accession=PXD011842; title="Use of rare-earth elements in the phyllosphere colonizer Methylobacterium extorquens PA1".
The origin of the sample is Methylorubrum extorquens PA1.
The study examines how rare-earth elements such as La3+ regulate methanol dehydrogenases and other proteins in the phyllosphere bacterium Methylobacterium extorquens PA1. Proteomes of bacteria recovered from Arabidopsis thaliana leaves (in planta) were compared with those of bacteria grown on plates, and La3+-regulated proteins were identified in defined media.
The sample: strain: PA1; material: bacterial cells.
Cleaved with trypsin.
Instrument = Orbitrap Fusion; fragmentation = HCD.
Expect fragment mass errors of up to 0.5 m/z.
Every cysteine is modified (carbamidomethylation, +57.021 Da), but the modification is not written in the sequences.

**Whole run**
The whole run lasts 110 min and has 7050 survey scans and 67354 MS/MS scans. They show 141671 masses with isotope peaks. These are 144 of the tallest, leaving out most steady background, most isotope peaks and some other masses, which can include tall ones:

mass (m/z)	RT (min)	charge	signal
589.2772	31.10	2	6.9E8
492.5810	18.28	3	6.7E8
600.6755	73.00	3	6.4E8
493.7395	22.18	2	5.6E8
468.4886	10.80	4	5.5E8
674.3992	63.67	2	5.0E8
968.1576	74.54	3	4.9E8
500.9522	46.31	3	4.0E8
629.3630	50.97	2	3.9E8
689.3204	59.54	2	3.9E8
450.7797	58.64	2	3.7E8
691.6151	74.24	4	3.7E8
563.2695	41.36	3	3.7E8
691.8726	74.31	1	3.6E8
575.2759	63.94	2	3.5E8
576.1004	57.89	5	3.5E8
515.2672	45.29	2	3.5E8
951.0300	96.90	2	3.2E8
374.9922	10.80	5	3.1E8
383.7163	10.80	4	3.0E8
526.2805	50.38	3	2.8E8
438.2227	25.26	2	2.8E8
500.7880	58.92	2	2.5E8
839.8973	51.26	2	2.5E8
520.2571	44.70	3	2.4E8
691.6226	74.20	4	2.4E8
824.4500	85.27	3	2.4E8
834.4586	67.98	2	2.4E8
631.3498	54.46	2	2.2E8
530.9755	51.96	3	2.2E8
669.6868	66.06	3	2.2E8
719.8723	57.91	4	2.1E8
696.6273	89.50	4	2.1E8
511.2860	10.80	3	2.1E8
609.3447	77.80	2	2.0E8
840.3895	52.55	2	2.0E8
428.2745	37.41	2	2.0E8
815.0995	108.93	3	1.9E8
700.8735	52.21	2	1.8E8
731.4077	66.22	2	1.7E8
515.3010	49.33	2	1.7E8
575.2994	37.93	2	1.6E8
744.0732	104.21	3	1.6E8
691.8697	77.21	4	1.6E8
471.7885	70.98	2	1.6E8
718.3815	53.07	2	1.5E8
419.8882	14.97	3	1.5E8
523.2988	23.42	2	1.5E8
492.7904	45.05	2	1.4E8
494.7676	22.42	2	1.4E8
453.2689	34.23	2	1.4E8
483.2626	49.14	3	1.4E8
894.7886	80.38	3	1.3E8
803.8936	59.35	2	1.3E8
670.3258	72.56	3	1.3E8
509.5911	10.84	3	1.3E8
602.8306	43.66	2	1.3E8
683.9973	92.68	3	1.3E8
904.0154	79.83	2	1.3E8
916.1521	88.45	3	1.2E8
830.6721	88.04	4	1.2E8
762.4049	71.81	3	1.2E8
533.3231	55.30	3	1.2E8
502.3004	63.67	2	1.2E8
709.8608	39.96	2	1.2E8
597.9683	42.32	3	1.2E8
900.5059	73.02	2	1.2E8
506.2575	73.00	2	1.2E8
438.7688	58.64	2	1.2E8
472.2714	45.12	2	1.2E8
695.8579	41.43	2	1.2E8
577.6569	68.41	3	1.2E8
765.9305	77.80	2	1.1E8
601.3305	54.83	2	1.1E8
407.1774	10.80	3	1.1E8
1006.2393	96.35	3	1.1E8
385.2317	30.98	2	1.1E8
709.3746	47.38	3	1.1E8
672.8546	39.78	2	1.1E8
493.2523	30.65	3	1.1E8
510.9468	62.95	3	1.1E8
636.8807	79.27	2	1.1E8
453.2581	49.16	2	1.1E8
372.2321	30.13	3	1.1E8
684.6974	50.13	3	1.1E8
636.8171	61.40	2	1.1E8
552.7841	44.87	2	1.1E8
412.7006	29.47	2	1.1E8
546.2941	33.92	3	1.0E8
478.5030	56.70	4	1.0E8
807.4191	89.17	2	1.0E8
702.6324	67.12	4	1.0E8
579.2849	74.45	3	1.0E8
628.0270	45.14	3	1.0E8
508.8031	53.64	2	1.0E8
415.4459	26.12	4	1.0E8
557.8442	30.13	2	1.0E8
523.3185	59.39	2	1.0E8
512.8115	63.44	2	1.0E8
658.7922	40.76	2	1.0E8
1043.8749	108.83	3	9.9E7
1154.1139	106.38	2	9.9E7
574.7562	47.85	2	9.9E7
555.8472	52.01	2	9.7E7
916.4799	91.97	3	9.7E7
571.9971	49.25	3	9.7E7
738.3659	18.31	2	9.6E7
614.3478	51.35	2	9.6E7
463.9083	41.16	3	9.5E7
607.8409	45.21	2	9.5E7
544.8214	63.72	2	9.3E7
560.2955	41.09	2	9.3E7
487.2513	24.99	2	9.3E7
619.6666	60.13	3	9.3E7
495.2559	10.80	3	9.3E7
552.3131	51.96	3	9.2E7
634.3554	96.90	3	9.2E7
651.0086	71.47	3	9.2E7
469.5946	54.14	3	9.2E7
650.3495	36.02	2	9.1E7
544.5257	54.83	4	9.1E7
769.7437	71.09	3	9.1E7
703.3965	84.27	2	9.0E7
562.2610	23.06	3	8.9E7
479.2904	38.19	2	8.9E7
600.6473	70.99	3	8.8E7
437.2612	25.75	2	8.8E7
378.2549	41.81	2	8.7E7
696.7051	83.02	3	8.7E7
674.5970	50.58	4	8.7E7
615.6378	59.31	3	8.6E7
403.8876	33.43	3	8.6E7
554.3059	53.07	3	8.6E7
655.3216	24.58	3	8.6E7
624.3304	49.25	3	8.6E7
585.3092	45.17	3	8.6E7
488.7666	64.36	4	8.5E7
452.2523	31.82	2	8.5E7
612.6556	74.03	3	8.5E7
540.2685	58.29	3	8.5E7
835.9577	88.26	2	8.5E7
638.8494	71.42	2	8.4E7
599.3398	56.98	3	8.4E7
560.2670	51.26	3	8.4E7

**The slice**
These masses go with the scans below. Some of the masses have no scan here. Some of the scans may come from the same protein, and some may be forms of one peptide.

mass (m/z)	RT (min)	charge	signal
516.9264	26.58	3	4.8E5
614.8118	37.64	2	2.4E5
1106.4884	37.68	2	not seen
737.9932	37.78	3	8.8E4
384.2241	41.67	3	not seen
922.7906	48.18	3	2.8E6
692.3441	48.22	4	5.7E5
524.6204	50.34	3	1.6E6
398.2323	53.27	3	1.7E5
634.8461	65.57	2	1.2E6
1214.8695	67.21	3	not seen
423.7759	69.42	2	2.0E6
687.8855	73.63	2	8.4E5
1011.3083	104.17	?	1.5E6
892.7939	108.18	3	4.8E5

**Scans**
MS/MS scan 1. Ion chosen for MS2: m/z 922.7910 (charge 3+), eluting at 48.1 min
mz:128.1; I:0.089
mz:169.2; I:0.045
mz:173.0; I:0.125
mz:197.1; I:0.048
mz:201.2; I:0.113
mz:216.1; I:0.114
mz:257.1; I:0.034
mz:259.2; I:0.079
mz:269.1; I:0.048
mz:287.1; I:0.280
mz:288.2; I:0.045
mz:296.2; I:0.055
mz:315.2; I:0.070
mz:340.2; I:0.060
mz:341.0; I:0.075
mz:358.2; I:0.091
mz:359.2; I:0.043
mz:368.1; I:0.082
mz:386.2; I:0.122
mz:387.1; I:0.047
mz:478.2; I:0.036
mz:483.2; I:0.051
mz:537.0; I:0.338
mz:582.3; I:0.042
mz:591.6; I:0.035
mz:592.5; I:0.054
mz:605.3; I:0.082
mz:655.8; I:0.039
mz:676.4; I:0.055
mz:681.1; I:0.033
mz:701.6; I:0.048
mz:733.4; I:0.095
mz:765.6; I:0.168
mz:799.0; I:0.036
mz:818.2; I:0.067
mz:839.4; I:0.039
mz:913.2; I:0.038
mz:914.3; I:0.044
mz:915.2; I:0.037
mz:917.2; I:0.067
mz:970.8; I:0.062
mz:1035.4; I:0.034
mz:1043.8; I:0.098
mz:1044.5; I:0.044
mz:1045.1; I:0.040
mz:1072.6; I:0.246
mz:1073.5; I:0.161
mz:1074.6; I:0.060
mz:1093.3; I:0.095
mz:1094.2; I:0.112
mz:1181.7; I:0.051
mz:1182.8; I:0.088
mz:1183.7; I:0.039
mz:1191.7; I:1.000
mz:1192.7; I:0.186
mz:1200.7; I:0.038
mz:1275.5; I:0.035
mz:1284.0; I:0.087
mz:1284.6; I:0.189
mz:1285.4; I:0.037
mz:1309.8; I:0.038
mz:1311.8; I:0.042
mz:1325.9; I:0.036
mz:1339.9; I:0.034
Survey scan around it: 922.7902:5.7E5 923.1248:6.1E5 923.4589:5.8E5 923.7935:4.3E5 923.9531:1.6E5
Marked peaks: 605.3 [y6], 676.4 [y7 +A], 733.4 [y8 +G], 1072.6 [y12], 537.0 [y12²⁺], 1200.7 [y13 +Q], 1043.8 [y21²⁺], 1093.3 [y22²⁺ +V], 1284.0 [y27²⁺], 201.2 [b2 +VT], 315.2 [b4 +GG], 386.2 [b5 +A], 483.2 [b6 +P], 582.3 [b7 +V], 287.1 [a4], 358.2 [a5 or y8-H2O²⁺], 1073.5 [y12+i]
Top candidate: VTGGAPVVFDATHSVQQPGGQGATSGGQR
Estimated probability: 0.90
Runners-up: none in contention

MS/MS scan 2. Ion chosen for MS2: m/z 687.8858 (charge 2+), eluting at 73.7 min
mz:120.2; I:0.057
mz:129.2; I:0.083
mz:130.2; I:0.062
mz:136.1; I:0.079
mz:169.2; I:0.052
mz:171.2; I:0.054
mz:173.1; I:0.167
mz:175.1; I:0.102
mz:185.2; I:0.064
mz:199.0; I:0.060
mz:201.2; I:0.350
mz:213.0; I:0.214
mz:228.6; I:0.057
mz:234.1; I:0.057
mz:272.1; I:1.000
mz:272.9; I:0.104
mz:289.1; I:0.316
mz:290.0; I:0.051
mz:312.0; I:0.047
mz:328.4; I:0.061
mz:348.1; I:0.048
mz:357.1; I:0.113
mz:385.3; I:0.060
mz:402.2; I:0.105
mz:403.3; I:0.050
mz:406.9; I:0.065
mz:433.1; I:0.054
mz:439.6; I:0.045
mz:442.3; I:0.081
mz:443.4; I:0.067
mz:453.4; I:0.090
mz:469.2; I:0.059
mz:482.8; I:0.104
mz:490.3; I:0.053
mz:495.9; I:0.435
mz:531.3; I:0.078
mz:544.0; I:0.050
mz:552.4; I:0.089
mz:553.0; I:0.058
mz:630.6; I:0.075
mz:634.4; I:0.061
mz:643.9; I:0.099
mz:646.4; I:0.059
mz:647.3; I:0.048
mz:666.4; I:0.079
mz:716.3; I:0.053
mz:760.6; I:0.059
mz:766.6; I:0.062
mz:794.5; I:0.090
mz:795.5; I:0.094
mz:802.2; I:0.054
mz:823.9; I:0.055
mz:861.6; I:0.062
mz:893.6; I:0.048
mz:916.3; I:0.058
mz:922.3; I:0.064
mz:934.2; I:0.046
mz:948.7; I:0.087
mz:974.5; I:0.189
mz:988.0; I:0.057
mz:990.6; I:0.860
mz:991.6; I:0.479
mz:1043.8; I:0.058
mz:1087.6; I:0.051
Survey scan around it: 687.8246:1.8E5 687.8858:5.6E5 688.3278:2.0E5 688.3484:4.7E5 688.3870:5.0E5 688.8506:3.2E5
Marked peaks: 175.1 [y1 +R], 794.5 [y6], 893.6 [y7 +V], 990.6 [y8 +P], 495.9 [y8²⁺], 552.4 [y9²⁺ +I], 201.2 [b2 +SL], 272.1 [b3 +A], 173.1 [a2], 136.1 [imm. Y], 991.6 [y8+i]
Top candidate: SLAIPVYEVVER
Estimated probability: 0.99
Runners-up: none in contention

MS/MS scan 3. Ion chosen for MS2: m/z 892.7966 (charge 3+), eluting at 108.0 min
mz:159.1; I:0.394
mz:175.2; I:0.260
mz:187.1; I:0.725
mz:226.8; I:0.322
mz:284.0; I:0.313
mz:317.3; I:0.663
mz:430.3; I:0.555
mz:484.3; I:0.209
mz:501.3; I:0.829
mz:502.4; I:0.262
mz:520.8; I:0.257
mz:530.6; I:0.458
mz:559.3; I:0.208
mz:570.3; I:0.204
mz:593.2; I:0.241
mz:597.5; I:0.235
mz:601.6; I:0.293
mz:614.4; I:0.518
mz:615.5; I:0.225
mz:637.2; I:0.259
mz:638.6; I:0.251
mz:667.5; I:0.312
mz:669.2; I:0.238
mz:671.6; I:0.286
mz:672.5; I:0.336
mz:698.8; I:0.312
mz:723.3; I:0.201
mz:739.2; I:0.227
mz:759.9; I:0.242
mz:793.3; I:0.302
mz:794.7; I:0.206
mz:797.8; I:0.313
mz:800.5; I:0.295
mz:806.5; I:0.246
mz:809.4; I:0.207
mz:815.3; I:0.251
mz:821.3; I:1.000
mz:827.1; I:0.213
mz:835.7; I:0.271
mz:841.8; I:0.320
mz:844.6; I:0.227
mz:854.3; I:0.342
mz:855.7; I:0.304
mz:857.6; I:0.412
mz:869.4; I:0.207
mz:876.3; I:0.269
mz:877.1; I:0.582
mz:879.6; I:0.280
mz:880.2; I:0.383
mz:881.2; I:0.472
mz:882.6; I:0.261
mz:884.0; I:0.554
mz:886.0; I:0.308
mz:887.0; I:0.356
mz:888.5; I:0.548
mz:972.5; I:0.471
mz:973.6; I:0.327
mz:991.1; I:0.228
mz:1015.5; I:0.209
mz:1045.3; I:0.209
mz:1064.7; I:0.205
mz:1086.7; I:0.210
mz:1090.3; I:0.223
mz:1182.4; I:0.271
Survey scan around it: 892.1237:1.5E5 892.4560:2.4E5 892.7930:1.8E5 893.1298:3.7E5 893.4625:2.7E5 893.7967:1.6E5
Marked peaks: 175.2 [y1 +R], 317.3 [y3 +AA], 430.3 [y4 +I], 501.3 [y5 +A], 614.4 [y6 +L], 800.5 [y7 +W], 857.6 [y8 +G], 972.5 [y9 +D], 672.5 [y12²⁺ +EEL], 835.7 [y16²⁺], 884.0 [y17²⁺ +P], 187.1 [b2 +SV], 1064.7 [b11], 667.5 [b14²⁺ +PTA], 887.0 [precursor-H2O³⁺], 159.1 [imm. W], 502.4 [y5+i], 615.5 [y6+i], 973.6 [y9+i]
Top candidate: SVPPMLLDGPGPTAEELDGWLAIAAR
Estimated probability: 0.99
Runners-up: none in contention

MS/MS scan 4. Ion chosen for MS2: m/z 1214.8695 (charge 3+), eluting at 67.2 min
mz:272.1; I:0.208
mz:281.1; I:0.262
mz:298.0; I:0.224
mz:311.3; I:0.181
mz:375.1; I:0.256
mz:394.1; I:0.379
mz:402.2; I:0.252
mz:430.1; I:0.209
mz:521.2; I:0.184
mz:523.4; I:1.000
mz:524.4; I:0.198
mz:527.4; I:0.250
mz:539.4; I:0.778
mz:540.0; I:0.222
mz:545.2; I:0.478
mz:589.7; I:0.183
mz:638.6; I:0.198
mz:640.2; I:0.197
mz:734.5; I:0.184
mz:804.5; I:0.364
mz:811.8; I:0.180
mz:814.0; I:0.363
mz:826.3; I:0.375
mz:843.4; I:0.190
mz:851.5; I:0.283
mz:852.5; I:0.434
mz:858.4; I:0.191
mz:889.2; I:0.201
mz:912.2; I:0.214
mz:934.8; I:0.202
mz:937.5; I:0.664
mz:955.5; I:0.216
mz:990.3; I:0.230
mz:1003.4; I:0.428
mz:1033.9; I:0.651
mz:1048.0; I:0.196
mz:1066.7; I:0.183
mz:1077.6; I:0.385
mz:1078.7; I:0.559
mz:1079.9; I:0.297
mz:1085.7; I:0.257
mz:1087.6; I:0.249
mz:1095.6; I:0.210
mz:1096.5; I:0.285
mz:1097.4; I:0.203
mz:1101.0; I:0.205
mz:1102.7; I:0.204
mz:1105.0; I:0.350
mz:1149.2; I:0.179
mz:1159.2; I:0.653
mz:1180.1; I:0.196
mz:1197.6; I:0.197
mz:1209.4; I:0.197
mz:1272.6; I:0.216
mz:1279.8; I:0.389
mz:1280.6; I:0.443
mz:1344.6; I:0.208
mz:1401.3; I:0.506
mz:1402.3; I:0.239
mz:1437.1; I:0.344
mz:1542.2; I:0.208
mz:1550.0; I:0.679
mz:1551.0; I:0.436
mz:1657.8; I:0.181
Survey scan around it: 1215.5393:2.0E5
Marked peaks: 523.4 [y4], 851.5 [y8], 1077.6 [y10 +PE], 539.4 [y10²⁺], 1344.6 [y25²⁺], 1401.3 [y26²⁺ +I], 934.8 [y26³⁺], 1437.1 [y27²⁺ +A], 1550.0 [y29²⁺ +PE], 1033.9 [y29³⁺], 272.1 [b3 +GLT], 955.5 [b10], 311.3 [b4-H2O], 527.4 [b6-H2O], 1066.7 [b11-H2O], 1279.8 [y12 or y24²⁺], 524.4 [y4+i]
Top candidate: GLTGTDPEAIEGDSTFEGDVENETTPEGGVDPNHR
Estimated probability: 0.90
Runners-up: none in contention

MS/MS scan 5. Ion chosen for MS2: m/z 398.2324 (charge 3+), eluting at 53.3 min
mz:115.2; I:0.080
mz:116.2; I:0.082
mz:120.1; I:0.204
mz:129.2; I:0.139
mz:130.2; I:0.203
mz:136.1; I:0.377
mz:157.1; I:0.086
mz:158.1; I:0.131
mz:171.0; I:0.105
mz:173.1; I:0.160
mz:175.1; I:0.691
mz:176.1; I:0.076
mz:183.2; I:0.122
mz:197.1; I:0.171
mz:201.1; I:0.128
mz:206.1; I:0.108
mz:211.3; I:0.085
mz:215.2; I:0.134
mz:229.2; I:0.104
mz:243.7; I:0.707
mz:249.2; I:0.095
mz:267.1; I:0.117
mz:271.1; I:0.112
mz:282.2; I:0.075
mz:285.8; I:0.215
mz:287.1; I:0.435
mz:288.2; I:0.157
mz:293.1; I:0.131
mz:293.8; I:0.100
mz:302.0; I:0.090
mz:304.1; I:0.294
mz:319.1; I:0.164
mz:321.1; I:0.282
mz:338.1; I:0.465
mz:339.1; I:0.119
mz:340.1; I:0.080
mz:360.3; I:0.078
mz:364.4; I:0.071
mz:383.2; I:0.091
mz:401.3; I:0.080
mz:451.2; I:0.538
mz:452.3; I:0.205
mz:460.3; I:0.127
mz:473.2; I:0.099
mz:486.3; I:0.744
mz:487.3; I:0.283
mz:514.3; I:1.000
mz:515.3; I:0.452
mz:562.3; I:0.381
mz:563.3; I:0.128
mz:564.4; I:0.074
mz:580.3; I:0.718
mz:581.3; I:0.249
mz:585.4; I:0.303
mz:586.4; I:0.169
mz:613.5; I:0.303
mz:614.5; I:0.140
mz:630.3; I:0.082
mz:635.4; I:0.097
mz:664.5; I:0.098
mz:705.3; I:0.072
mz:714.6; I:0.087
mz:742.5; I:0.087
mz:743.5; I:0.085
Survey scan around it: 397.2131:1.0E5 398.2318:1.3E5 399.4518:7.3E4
Marked peaks: 175.1 [y1 +R], 338.1 [y2 +Y], 451.2 [y3 +L], 580.3 [y4 +E], 304.1 [b2 +FR], 401.3 [b3 +P], 201.1 [b3²⁺], 514.3 [b4 +L], 613.5 [b5 +V], 742.5 [b6 +E], 157.1 [y1-H2O], 158.1 [y1-NH3], 321.1 [y2-NH3], 287.1 [b2-NH3], 136.1 [imm. Y], 452.3 [y3+i], 515.3 [b4+i], 581.3 [y4+i], 614.5 [b5+i]
Top candidate: FRPLVELYR
Estimated probability: 0.99
Runners-up: none in contention

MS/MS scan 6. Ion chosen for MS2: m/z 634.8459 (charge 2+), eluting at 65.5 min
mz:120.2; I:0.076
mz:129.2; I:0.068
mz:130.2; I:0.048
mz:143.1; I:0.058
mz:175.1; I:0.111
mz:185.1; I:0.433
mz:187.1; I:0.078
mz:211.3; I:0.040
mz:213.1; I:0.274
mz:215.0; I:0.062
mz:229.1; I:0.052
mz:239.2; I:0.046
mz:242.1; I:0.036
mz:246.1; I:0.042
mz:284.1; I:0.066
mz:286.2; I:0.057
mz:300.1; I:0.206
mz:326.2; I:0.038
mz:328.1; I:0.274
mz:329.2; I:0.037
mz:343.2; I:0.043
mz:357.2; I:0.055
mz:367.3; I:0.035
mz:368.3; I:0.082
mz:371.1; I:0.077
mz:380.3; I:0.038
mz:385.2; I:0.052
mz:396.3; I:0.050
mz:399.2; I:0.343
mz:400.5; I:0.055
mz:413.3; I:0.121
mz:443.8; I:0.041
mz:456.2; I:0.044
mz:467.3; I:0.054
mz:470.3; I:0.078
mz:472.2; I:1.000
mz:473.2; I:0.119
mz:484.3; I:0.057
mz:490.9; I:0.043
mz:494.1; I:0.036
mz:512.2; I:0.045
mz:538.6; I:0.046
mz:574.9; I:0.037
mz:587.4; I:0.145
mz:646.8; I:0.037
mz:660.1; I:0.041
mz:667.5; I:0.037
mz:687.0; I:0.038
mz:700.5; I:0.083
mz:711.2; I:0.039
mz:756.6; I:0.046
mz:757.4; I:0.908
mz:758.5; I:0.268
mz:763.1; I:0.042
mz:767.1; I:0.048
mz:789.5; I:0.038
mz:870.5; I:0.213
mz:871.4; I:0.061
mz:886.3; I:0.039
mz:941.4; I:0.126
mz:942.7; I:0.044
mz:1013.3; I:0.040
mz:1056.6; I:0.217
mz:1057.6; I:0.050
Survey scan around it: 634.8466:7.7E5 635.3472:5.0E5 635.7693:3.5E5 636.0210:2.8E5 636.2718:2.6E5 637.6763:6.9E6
Marked peaks: 175.1 [y1 +R], 472.2 [y4 +PAE], 587.4 [y5 +D], 700.5 [y6 +L], 757.4 [y7 +G], 870.5 [y8 +L], 941.4 [y9 +A], 1056.6 [y10 +D], 213.1 [b2 +VL], 328.1 [b3 +D], 399.2 [b4 +A], 286.2 [y2-H2O], 357.2 [y3-H2O], 185.1 [a2], 300.1 [a3], 371.1 [a4], 484.3 [a5], 473.2 [y4+i], 758.5 [y7+i], 871.4 [y8+i], 1057.6 [y10+i]
Top candidate: VLDALGLDPAER
Estimated probability: 0.99
Runners-up: none in contention

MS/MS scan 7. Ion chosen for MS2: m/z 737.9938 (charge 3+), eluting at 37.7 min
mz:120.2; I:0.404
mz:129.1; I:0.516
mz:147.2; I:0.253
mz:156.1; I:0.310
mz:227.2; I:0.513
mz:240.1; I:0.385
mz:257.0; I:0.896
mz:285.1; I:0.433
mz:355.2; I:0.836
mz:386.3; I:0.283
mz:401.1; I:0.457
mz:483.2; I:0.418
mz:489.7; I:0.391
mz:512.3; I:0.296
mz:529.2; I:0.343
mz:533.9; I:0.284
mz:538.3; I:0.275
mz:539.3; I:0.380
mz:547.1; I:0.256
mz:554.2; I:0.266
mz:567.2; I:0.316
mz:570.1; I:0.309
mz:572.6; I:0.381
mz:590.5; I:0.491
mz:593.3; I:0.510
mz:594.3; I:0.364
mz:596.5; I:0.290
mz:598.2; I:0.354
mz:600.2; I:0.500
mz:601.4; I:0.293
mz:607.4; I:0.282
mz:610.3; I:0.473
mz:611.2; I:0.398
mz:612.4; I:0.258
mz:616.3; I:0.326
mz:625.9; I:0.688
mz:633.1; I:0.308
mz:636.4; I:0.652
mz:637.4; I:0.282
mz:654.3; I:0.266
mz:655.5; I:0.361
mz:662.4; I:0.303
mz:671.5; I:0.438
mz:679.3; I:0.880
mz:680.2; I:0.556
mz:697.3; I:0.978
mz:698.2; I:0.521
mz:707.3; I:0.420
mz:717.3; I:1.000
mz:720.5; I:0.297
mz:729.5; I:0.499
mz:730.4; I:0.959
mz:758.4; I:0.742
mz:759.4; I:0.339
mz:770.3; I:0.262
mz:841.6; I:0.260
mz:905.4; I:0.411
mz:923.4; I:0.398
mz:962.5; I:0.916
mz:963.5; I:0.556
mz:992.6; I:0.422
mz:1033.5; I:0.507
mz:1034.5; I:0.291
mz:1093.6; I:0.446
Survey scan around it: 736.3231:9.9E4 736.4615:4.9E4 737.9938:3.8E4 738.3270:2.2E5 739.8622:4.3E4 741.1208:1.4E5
Marked peaks: 156.1 [y1 +H], 401.1 [y4 +TSG], 529.2 [y5 +Q], 600.2 [y6 +A], 671.5 [y7 +A], 758.4 [y8 +S], 905.4 [y9 +F], 962.5 [y10 +G], 1033.5 [y11 +A], 539.3 [b4], 610.3 [b5 +A], 697.3 [b6 +S], 923.4 [b8 +PE], 590.5 [b10²⁺ +QQ], 625.9 [b11²⁺ +A], 512.3 [y5-NH3], 654.3 [b12²⁺ or y7-NH3], 120.2 [imm. F], 698.2 [b6+i], 759.4 [y8+i], 963.5 [y10+i], 1034.5 [y11+i]
Top candidate: (carb)-HQTEASPEQQAGFSAAQTSGH
Estimated probability: 0.75
Runners-up: none in contention

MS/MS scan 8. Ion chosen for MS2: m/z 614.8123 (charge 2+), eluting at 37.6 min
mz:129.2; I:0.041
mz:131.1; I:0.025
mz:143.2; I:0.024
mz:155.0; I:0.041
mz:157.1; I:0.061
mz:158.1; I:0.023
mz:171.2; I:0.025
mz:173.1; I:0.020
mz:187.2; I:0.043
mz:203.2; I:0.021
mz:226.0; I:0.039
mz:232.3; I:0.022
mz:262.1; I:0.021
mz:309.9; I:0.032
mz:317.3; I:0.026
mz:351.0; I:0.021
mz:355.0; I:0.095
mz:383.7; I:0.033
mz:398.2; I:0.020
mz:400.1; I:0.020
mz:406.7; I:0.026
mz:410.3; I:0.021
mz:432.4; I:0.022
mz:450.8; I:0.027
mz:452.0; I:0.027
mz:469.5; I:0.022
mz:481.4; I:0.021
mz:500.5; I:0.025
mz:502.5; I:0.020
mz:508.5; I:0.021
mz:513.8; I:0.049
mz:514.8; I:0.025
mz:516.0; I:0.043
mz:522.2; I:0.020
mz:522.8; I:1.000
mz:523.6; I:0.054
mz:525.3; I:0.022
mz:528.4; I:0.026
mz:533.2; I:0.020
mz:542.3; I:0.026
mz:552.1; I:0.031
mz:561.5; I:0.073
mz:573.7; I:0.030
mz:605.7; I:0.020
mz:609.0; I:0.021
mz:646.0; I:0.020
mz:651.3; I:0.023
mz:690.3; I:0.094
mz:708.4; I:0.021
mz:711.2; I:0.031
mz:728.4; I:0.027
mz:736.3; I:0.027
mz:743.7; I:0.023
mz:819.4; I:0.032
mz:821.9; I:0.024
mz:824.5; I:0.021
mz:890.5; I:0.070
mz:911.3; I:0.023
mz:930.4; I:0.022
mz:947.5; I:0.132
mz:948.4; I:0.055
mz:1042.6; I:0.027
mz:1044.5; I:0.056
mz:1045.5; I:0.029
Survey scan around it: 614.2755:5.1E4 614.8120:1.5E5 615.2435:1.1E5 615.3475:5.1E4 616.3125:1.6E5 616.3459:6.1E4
Marked peaks: 262.1 [y2 +SR], 690.3 [y6], 819.4 [y7 +E], 890.5 [y8 +A], 947.5 [y9 +G], 1044.5 [y10 +P], 522.8 [y10²⁺], 930.4 [y9-NH3], 948.4 [y9+i], 1045.5 [y10+i]
Top candidate: ALPGAEEGELSR
Estimated probability: 0.99
Runners-up: none in contention

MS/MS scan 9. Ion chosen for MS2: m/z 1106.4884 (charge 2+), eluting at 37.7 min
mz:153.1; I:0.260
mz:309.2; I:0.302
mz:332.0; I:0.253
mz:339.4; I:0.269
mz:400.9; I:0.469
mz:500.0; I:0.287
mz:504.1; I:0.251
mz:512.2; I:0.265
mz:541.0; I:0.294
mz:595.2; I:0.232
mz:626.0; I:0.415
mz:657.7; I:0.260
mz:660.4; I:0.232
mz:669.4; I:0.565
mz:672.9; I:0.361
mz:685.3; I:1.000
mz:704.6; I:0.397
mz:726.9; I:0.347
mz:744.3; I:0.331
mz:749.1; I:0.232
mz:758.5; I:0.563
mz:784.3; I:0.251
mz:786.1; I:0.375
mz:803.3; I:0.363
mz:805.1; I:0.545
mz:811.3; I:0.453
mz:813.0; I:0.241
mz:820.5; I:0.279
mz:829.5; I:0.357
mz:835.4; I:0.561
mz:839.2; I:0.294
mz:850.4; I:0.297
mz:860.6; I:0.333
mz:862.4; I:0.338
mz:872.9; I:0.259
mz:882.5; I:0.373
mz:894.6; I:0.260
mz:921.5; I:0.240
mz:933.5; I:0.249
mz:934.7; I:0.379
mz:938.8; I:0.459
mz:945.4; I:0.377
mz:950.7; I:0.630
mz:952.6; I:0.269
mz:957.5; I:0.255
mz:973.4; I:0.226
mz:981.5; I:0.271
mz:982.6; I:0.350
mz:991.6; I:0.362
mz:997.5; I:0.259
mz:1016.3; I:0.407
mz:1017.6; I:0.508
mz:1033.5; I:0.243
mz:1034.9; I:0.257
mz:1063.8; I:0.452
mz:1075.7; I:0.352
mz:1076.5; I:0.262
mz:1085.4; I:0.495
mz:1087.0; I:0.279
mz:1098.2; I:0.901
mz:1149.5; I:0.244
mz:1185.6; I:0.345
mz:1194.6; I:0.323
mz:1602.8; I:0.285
Marked peaks: nothing assigned
Top candidate: no peptide assigned

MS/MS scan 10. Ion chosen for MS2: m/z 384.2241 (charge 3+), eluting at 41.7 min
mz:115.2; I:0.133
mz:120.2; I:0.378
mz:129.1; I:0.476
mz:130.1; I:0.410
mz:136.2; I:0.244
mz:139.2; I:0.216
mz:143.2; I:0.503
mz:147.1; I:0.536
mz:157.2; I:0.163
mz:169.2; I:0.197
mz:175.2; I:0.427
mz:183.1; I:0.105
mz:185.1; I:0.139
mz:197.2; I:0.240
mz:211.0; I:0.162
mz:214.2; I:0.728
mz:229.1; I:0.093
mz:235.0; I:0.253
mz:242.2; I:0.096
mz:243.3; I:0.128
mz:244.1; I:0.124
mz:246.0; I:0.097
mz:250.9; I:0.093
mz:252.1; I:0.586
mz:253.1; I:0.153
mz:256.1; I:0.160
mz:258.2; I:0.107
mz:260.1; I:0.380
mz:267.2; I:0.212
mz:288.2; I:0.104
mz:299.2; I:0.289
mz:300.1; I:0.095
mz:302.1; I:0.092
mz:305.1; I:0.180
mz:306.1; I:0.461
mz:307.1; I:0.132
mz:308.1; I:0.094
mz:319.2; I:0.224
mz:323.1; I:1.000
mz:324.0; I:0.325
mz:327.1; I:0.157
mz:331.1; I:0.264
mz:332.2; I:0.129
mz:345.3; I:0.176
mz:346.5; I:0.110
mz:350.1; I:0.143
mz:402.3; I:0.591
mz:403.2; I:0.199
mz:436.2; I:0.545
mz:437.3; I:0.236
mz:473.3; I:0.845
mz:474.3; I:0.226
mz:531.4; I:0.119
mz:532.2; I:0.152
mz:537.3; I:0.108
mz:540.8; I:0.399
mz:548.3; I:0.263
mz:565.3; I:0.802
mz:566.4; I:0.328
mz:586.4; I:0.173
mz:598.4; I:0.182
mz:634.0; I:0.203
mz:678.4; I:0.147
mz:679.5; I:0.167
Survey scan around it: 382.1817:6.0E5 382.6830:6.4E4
Marked peaks: 147.1 [y1 +K], 260.1 [y2 +L], 402.3 [y4 +AA], 473.3 [y5 +A], 586.4 [y6 +I], 252.1 [b2 +NH], 323.1 [b3 +A], 436.2 [b4 +L], 565.3 [b5 +E], 678.4 [b6 +I], 305.1 [b3-H2O], 306.1 [b3-NH3], 403.2 [y4+i], 474.3 [y5+i], 566.4 [b5+i]
Top candidate: NHALEIAAALK
Estimated probability: 0.99
Runners-up: none in contention

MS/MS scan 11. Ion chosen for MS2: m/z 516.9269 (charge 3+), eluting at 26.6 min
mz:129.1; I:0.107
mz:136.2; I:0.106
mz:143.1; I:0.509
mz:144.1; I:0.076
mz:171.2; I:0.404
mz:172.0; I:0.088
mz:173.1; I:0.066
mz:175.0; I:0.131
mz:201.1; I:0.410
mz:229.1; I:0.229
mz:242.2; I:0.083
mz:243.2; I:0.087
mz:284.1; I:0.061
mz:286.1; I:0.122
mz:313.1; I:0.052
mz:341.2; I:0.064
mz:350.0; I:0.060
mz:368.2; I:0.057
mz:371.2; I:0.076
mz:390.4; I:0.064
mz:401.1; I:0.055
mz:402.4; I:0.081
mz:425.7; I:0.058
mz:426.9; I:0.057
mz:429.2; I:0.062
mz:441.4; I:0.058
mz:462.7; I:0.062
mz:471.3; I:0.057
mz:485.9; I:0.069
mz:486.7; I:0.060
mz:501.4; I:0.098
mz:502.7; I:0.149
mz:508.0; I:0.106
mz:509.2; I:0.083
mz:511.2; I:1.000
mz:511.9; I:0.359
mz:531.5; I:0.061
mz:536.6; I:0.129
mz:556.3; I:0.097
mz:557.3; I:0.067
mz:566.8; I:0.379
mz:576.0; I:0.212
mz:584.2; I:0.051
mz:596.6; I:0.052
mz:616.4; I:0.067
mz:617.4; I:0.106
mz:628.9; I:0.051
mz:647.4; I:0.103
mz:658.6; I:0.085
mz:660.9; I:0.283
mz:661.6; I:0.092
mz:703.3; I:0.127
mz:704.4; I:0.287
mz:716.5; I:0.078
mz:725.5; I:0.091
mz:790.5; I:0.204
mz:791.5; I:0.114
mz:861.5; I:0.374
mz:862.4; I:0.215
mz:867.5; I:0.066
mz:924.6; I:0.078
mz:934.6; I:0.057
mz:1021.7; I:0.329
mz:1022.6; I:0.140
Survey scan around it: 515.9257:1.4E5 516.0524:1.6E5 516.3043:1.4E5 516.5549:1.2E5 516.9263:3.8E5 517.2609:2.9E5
Marked peaks: 175.0 [y1 +R], 647.4 [y6], 704.4 [y7 +G], 867.5 [y8 +Y], 462.7 [y9²⁺ +G], 1021.7 [y10 +P], 576.0 [y11²⁺ +E], 660.9 [y13²⁺ +GI], 725.5 [y14²⁺ +E], 229.1 [b2 +VE], 286.1 [b3 +G], 566.8 [y11-H2O²⁺], 201.1 [a2], 371.2 [a4], 136.2 [imm. Y], 1022.6 [y10+i]
Top candidate: VEGIEPGYGEGASKR
Estimated probability: 0.99
Runners-up: none in contention

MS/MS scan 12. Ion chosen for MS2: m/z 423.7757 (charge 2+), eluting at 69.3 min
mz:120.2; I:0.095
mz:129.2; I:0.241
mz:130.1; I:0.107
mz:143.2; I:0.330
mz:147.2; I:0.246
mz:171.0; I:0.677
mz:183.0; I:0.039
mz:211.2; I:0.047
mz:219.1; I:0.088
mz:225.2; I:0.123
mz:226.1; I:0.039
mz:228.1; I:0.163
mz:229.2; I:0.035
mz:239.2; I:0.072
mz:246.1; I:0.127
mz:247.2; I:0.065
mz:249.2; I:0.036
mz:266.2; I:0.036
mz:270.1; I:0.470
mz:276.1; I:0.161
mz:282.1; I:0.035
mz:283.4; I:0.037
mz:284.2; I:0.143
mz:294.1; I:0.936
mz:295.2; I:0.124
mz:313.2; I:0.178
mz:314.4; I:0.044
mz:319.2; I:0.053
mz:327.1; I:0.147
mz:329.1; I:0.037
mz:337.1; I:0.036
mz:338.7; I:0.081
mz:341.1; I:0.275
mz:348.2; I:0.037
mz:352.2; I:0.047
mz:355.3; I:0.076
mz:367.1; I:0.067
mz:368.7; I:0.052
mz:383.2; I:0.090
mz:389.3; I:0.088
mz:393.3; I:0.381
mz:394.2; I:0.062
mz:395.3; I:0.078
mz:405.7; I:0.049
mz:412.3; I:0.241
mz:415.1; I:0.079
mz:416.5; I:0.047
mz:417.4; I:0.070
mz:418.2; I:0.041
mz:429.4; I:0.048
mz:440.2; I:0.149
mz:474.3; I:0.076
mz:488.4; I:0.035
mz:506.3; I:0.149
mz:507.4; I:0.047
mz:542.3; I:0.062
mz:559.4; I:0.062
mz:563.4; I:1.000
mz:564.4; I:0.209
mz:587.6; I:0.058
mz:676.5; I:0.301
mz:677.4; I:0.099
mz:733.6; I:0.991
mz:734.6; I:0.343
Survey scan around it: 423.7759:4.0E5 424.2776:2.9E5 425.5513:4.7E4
Marked peaks: 147.2 [y1 +K], 294.1 [y2 +F], 393.3 [y3 +V], 506.3 [y4 +L], 563.4 [y5 +G], 676.5 [y6 +I], 338.7 [y6²⁺], 733.6 [y7 +G], 171.0 [b2 +LG], 284.2 [b3 +I], 341.1 [b4 +G], 129.2 [y1-H2O], 276.1 [y2-H2O], 266.2 [b3-H2O], 143.2 [a2], 120.2 [imm. F], 394.2 [y3+i], 507.4 [y4+i], 564.4 [y5+i], 677.4 [y6+i], 734.6 [y7+i]
Top candidate: LGIGLVFK
Estimated probability: 0.99
Runners-up: none in contention

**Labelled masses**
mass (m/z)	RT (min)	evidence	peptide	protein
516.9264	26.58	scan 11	VEGIEPGYGEGASKR	rnc
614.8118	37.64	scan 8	ALPGAEEGELSR	rnc
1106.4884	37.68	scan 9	unknown	-
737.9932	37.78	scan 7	(carb)-HQTEASPEQQAGFSAAQTSGH (uncertain)	DUF1244 domain-containing protein (A0AAX3W9R0), if the peptide is right
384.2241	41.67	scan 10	NHALEIAAALK	kdsA
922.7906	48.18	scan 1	VTGGAPVVFDATHSVQQPGGQGATSGGQR	kdsA
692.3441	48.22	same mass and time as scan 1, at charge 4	VTGGAPVVFDATHSVQQPGGQGATSGGQR	kdsA
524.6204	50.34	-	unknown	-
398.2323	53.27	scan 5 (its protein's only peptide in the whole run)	FRPLVELYR	LLM class flavin-dependent oxidoreductase (A0AAX3WK07) (rests on one peptide)
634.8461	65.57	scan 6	VLDALGLDPAER	Putative NAD(P)H nitroreductase (A0A2N9AS25)
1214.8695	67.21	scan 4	GLTGTDPEAIEGDSTFEGDVENETTPEGGVDPNHR	Uncharacterized protein (A0A1S1PAE2)
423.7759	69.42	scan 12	LGIGLVFK	kdsA
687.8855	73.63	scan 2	SLAIPVYEVVER	rnc
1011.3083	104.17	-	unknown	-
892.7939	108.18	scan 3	SVPPMLLDGPGPTAEELDGWLAIAAR	Putative NAD(P)H nitroreductase (A0A2N9AS25)

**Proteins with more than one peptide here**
- Scans 1, 10 and 12: 3 peptides of 2-dehydro-3-deoxyphosphooctonate aldolase (kdsA, A0A2N9AR32, Methylorubrum extorquens). These scans cover residues 38-48, 54-61 and 196-224 of its 312 residues.
- Scans 2, 8 and 11: 3 peptides of Ribonuclease 3 (rnc, A0A1P8QUP5, Methylorubrum extorquens). These scans cover residues 82-93, 189-200 and 215-229 of its 256 residues.
- Scans 3 and 6: 2 peptides of Putative NAD(P)H nitroreductase (TK0001_3556, A0A2N9AS25, Methylorubrum extorquens). These scans cover residues 21-46 and 155-166 of its 195 residues.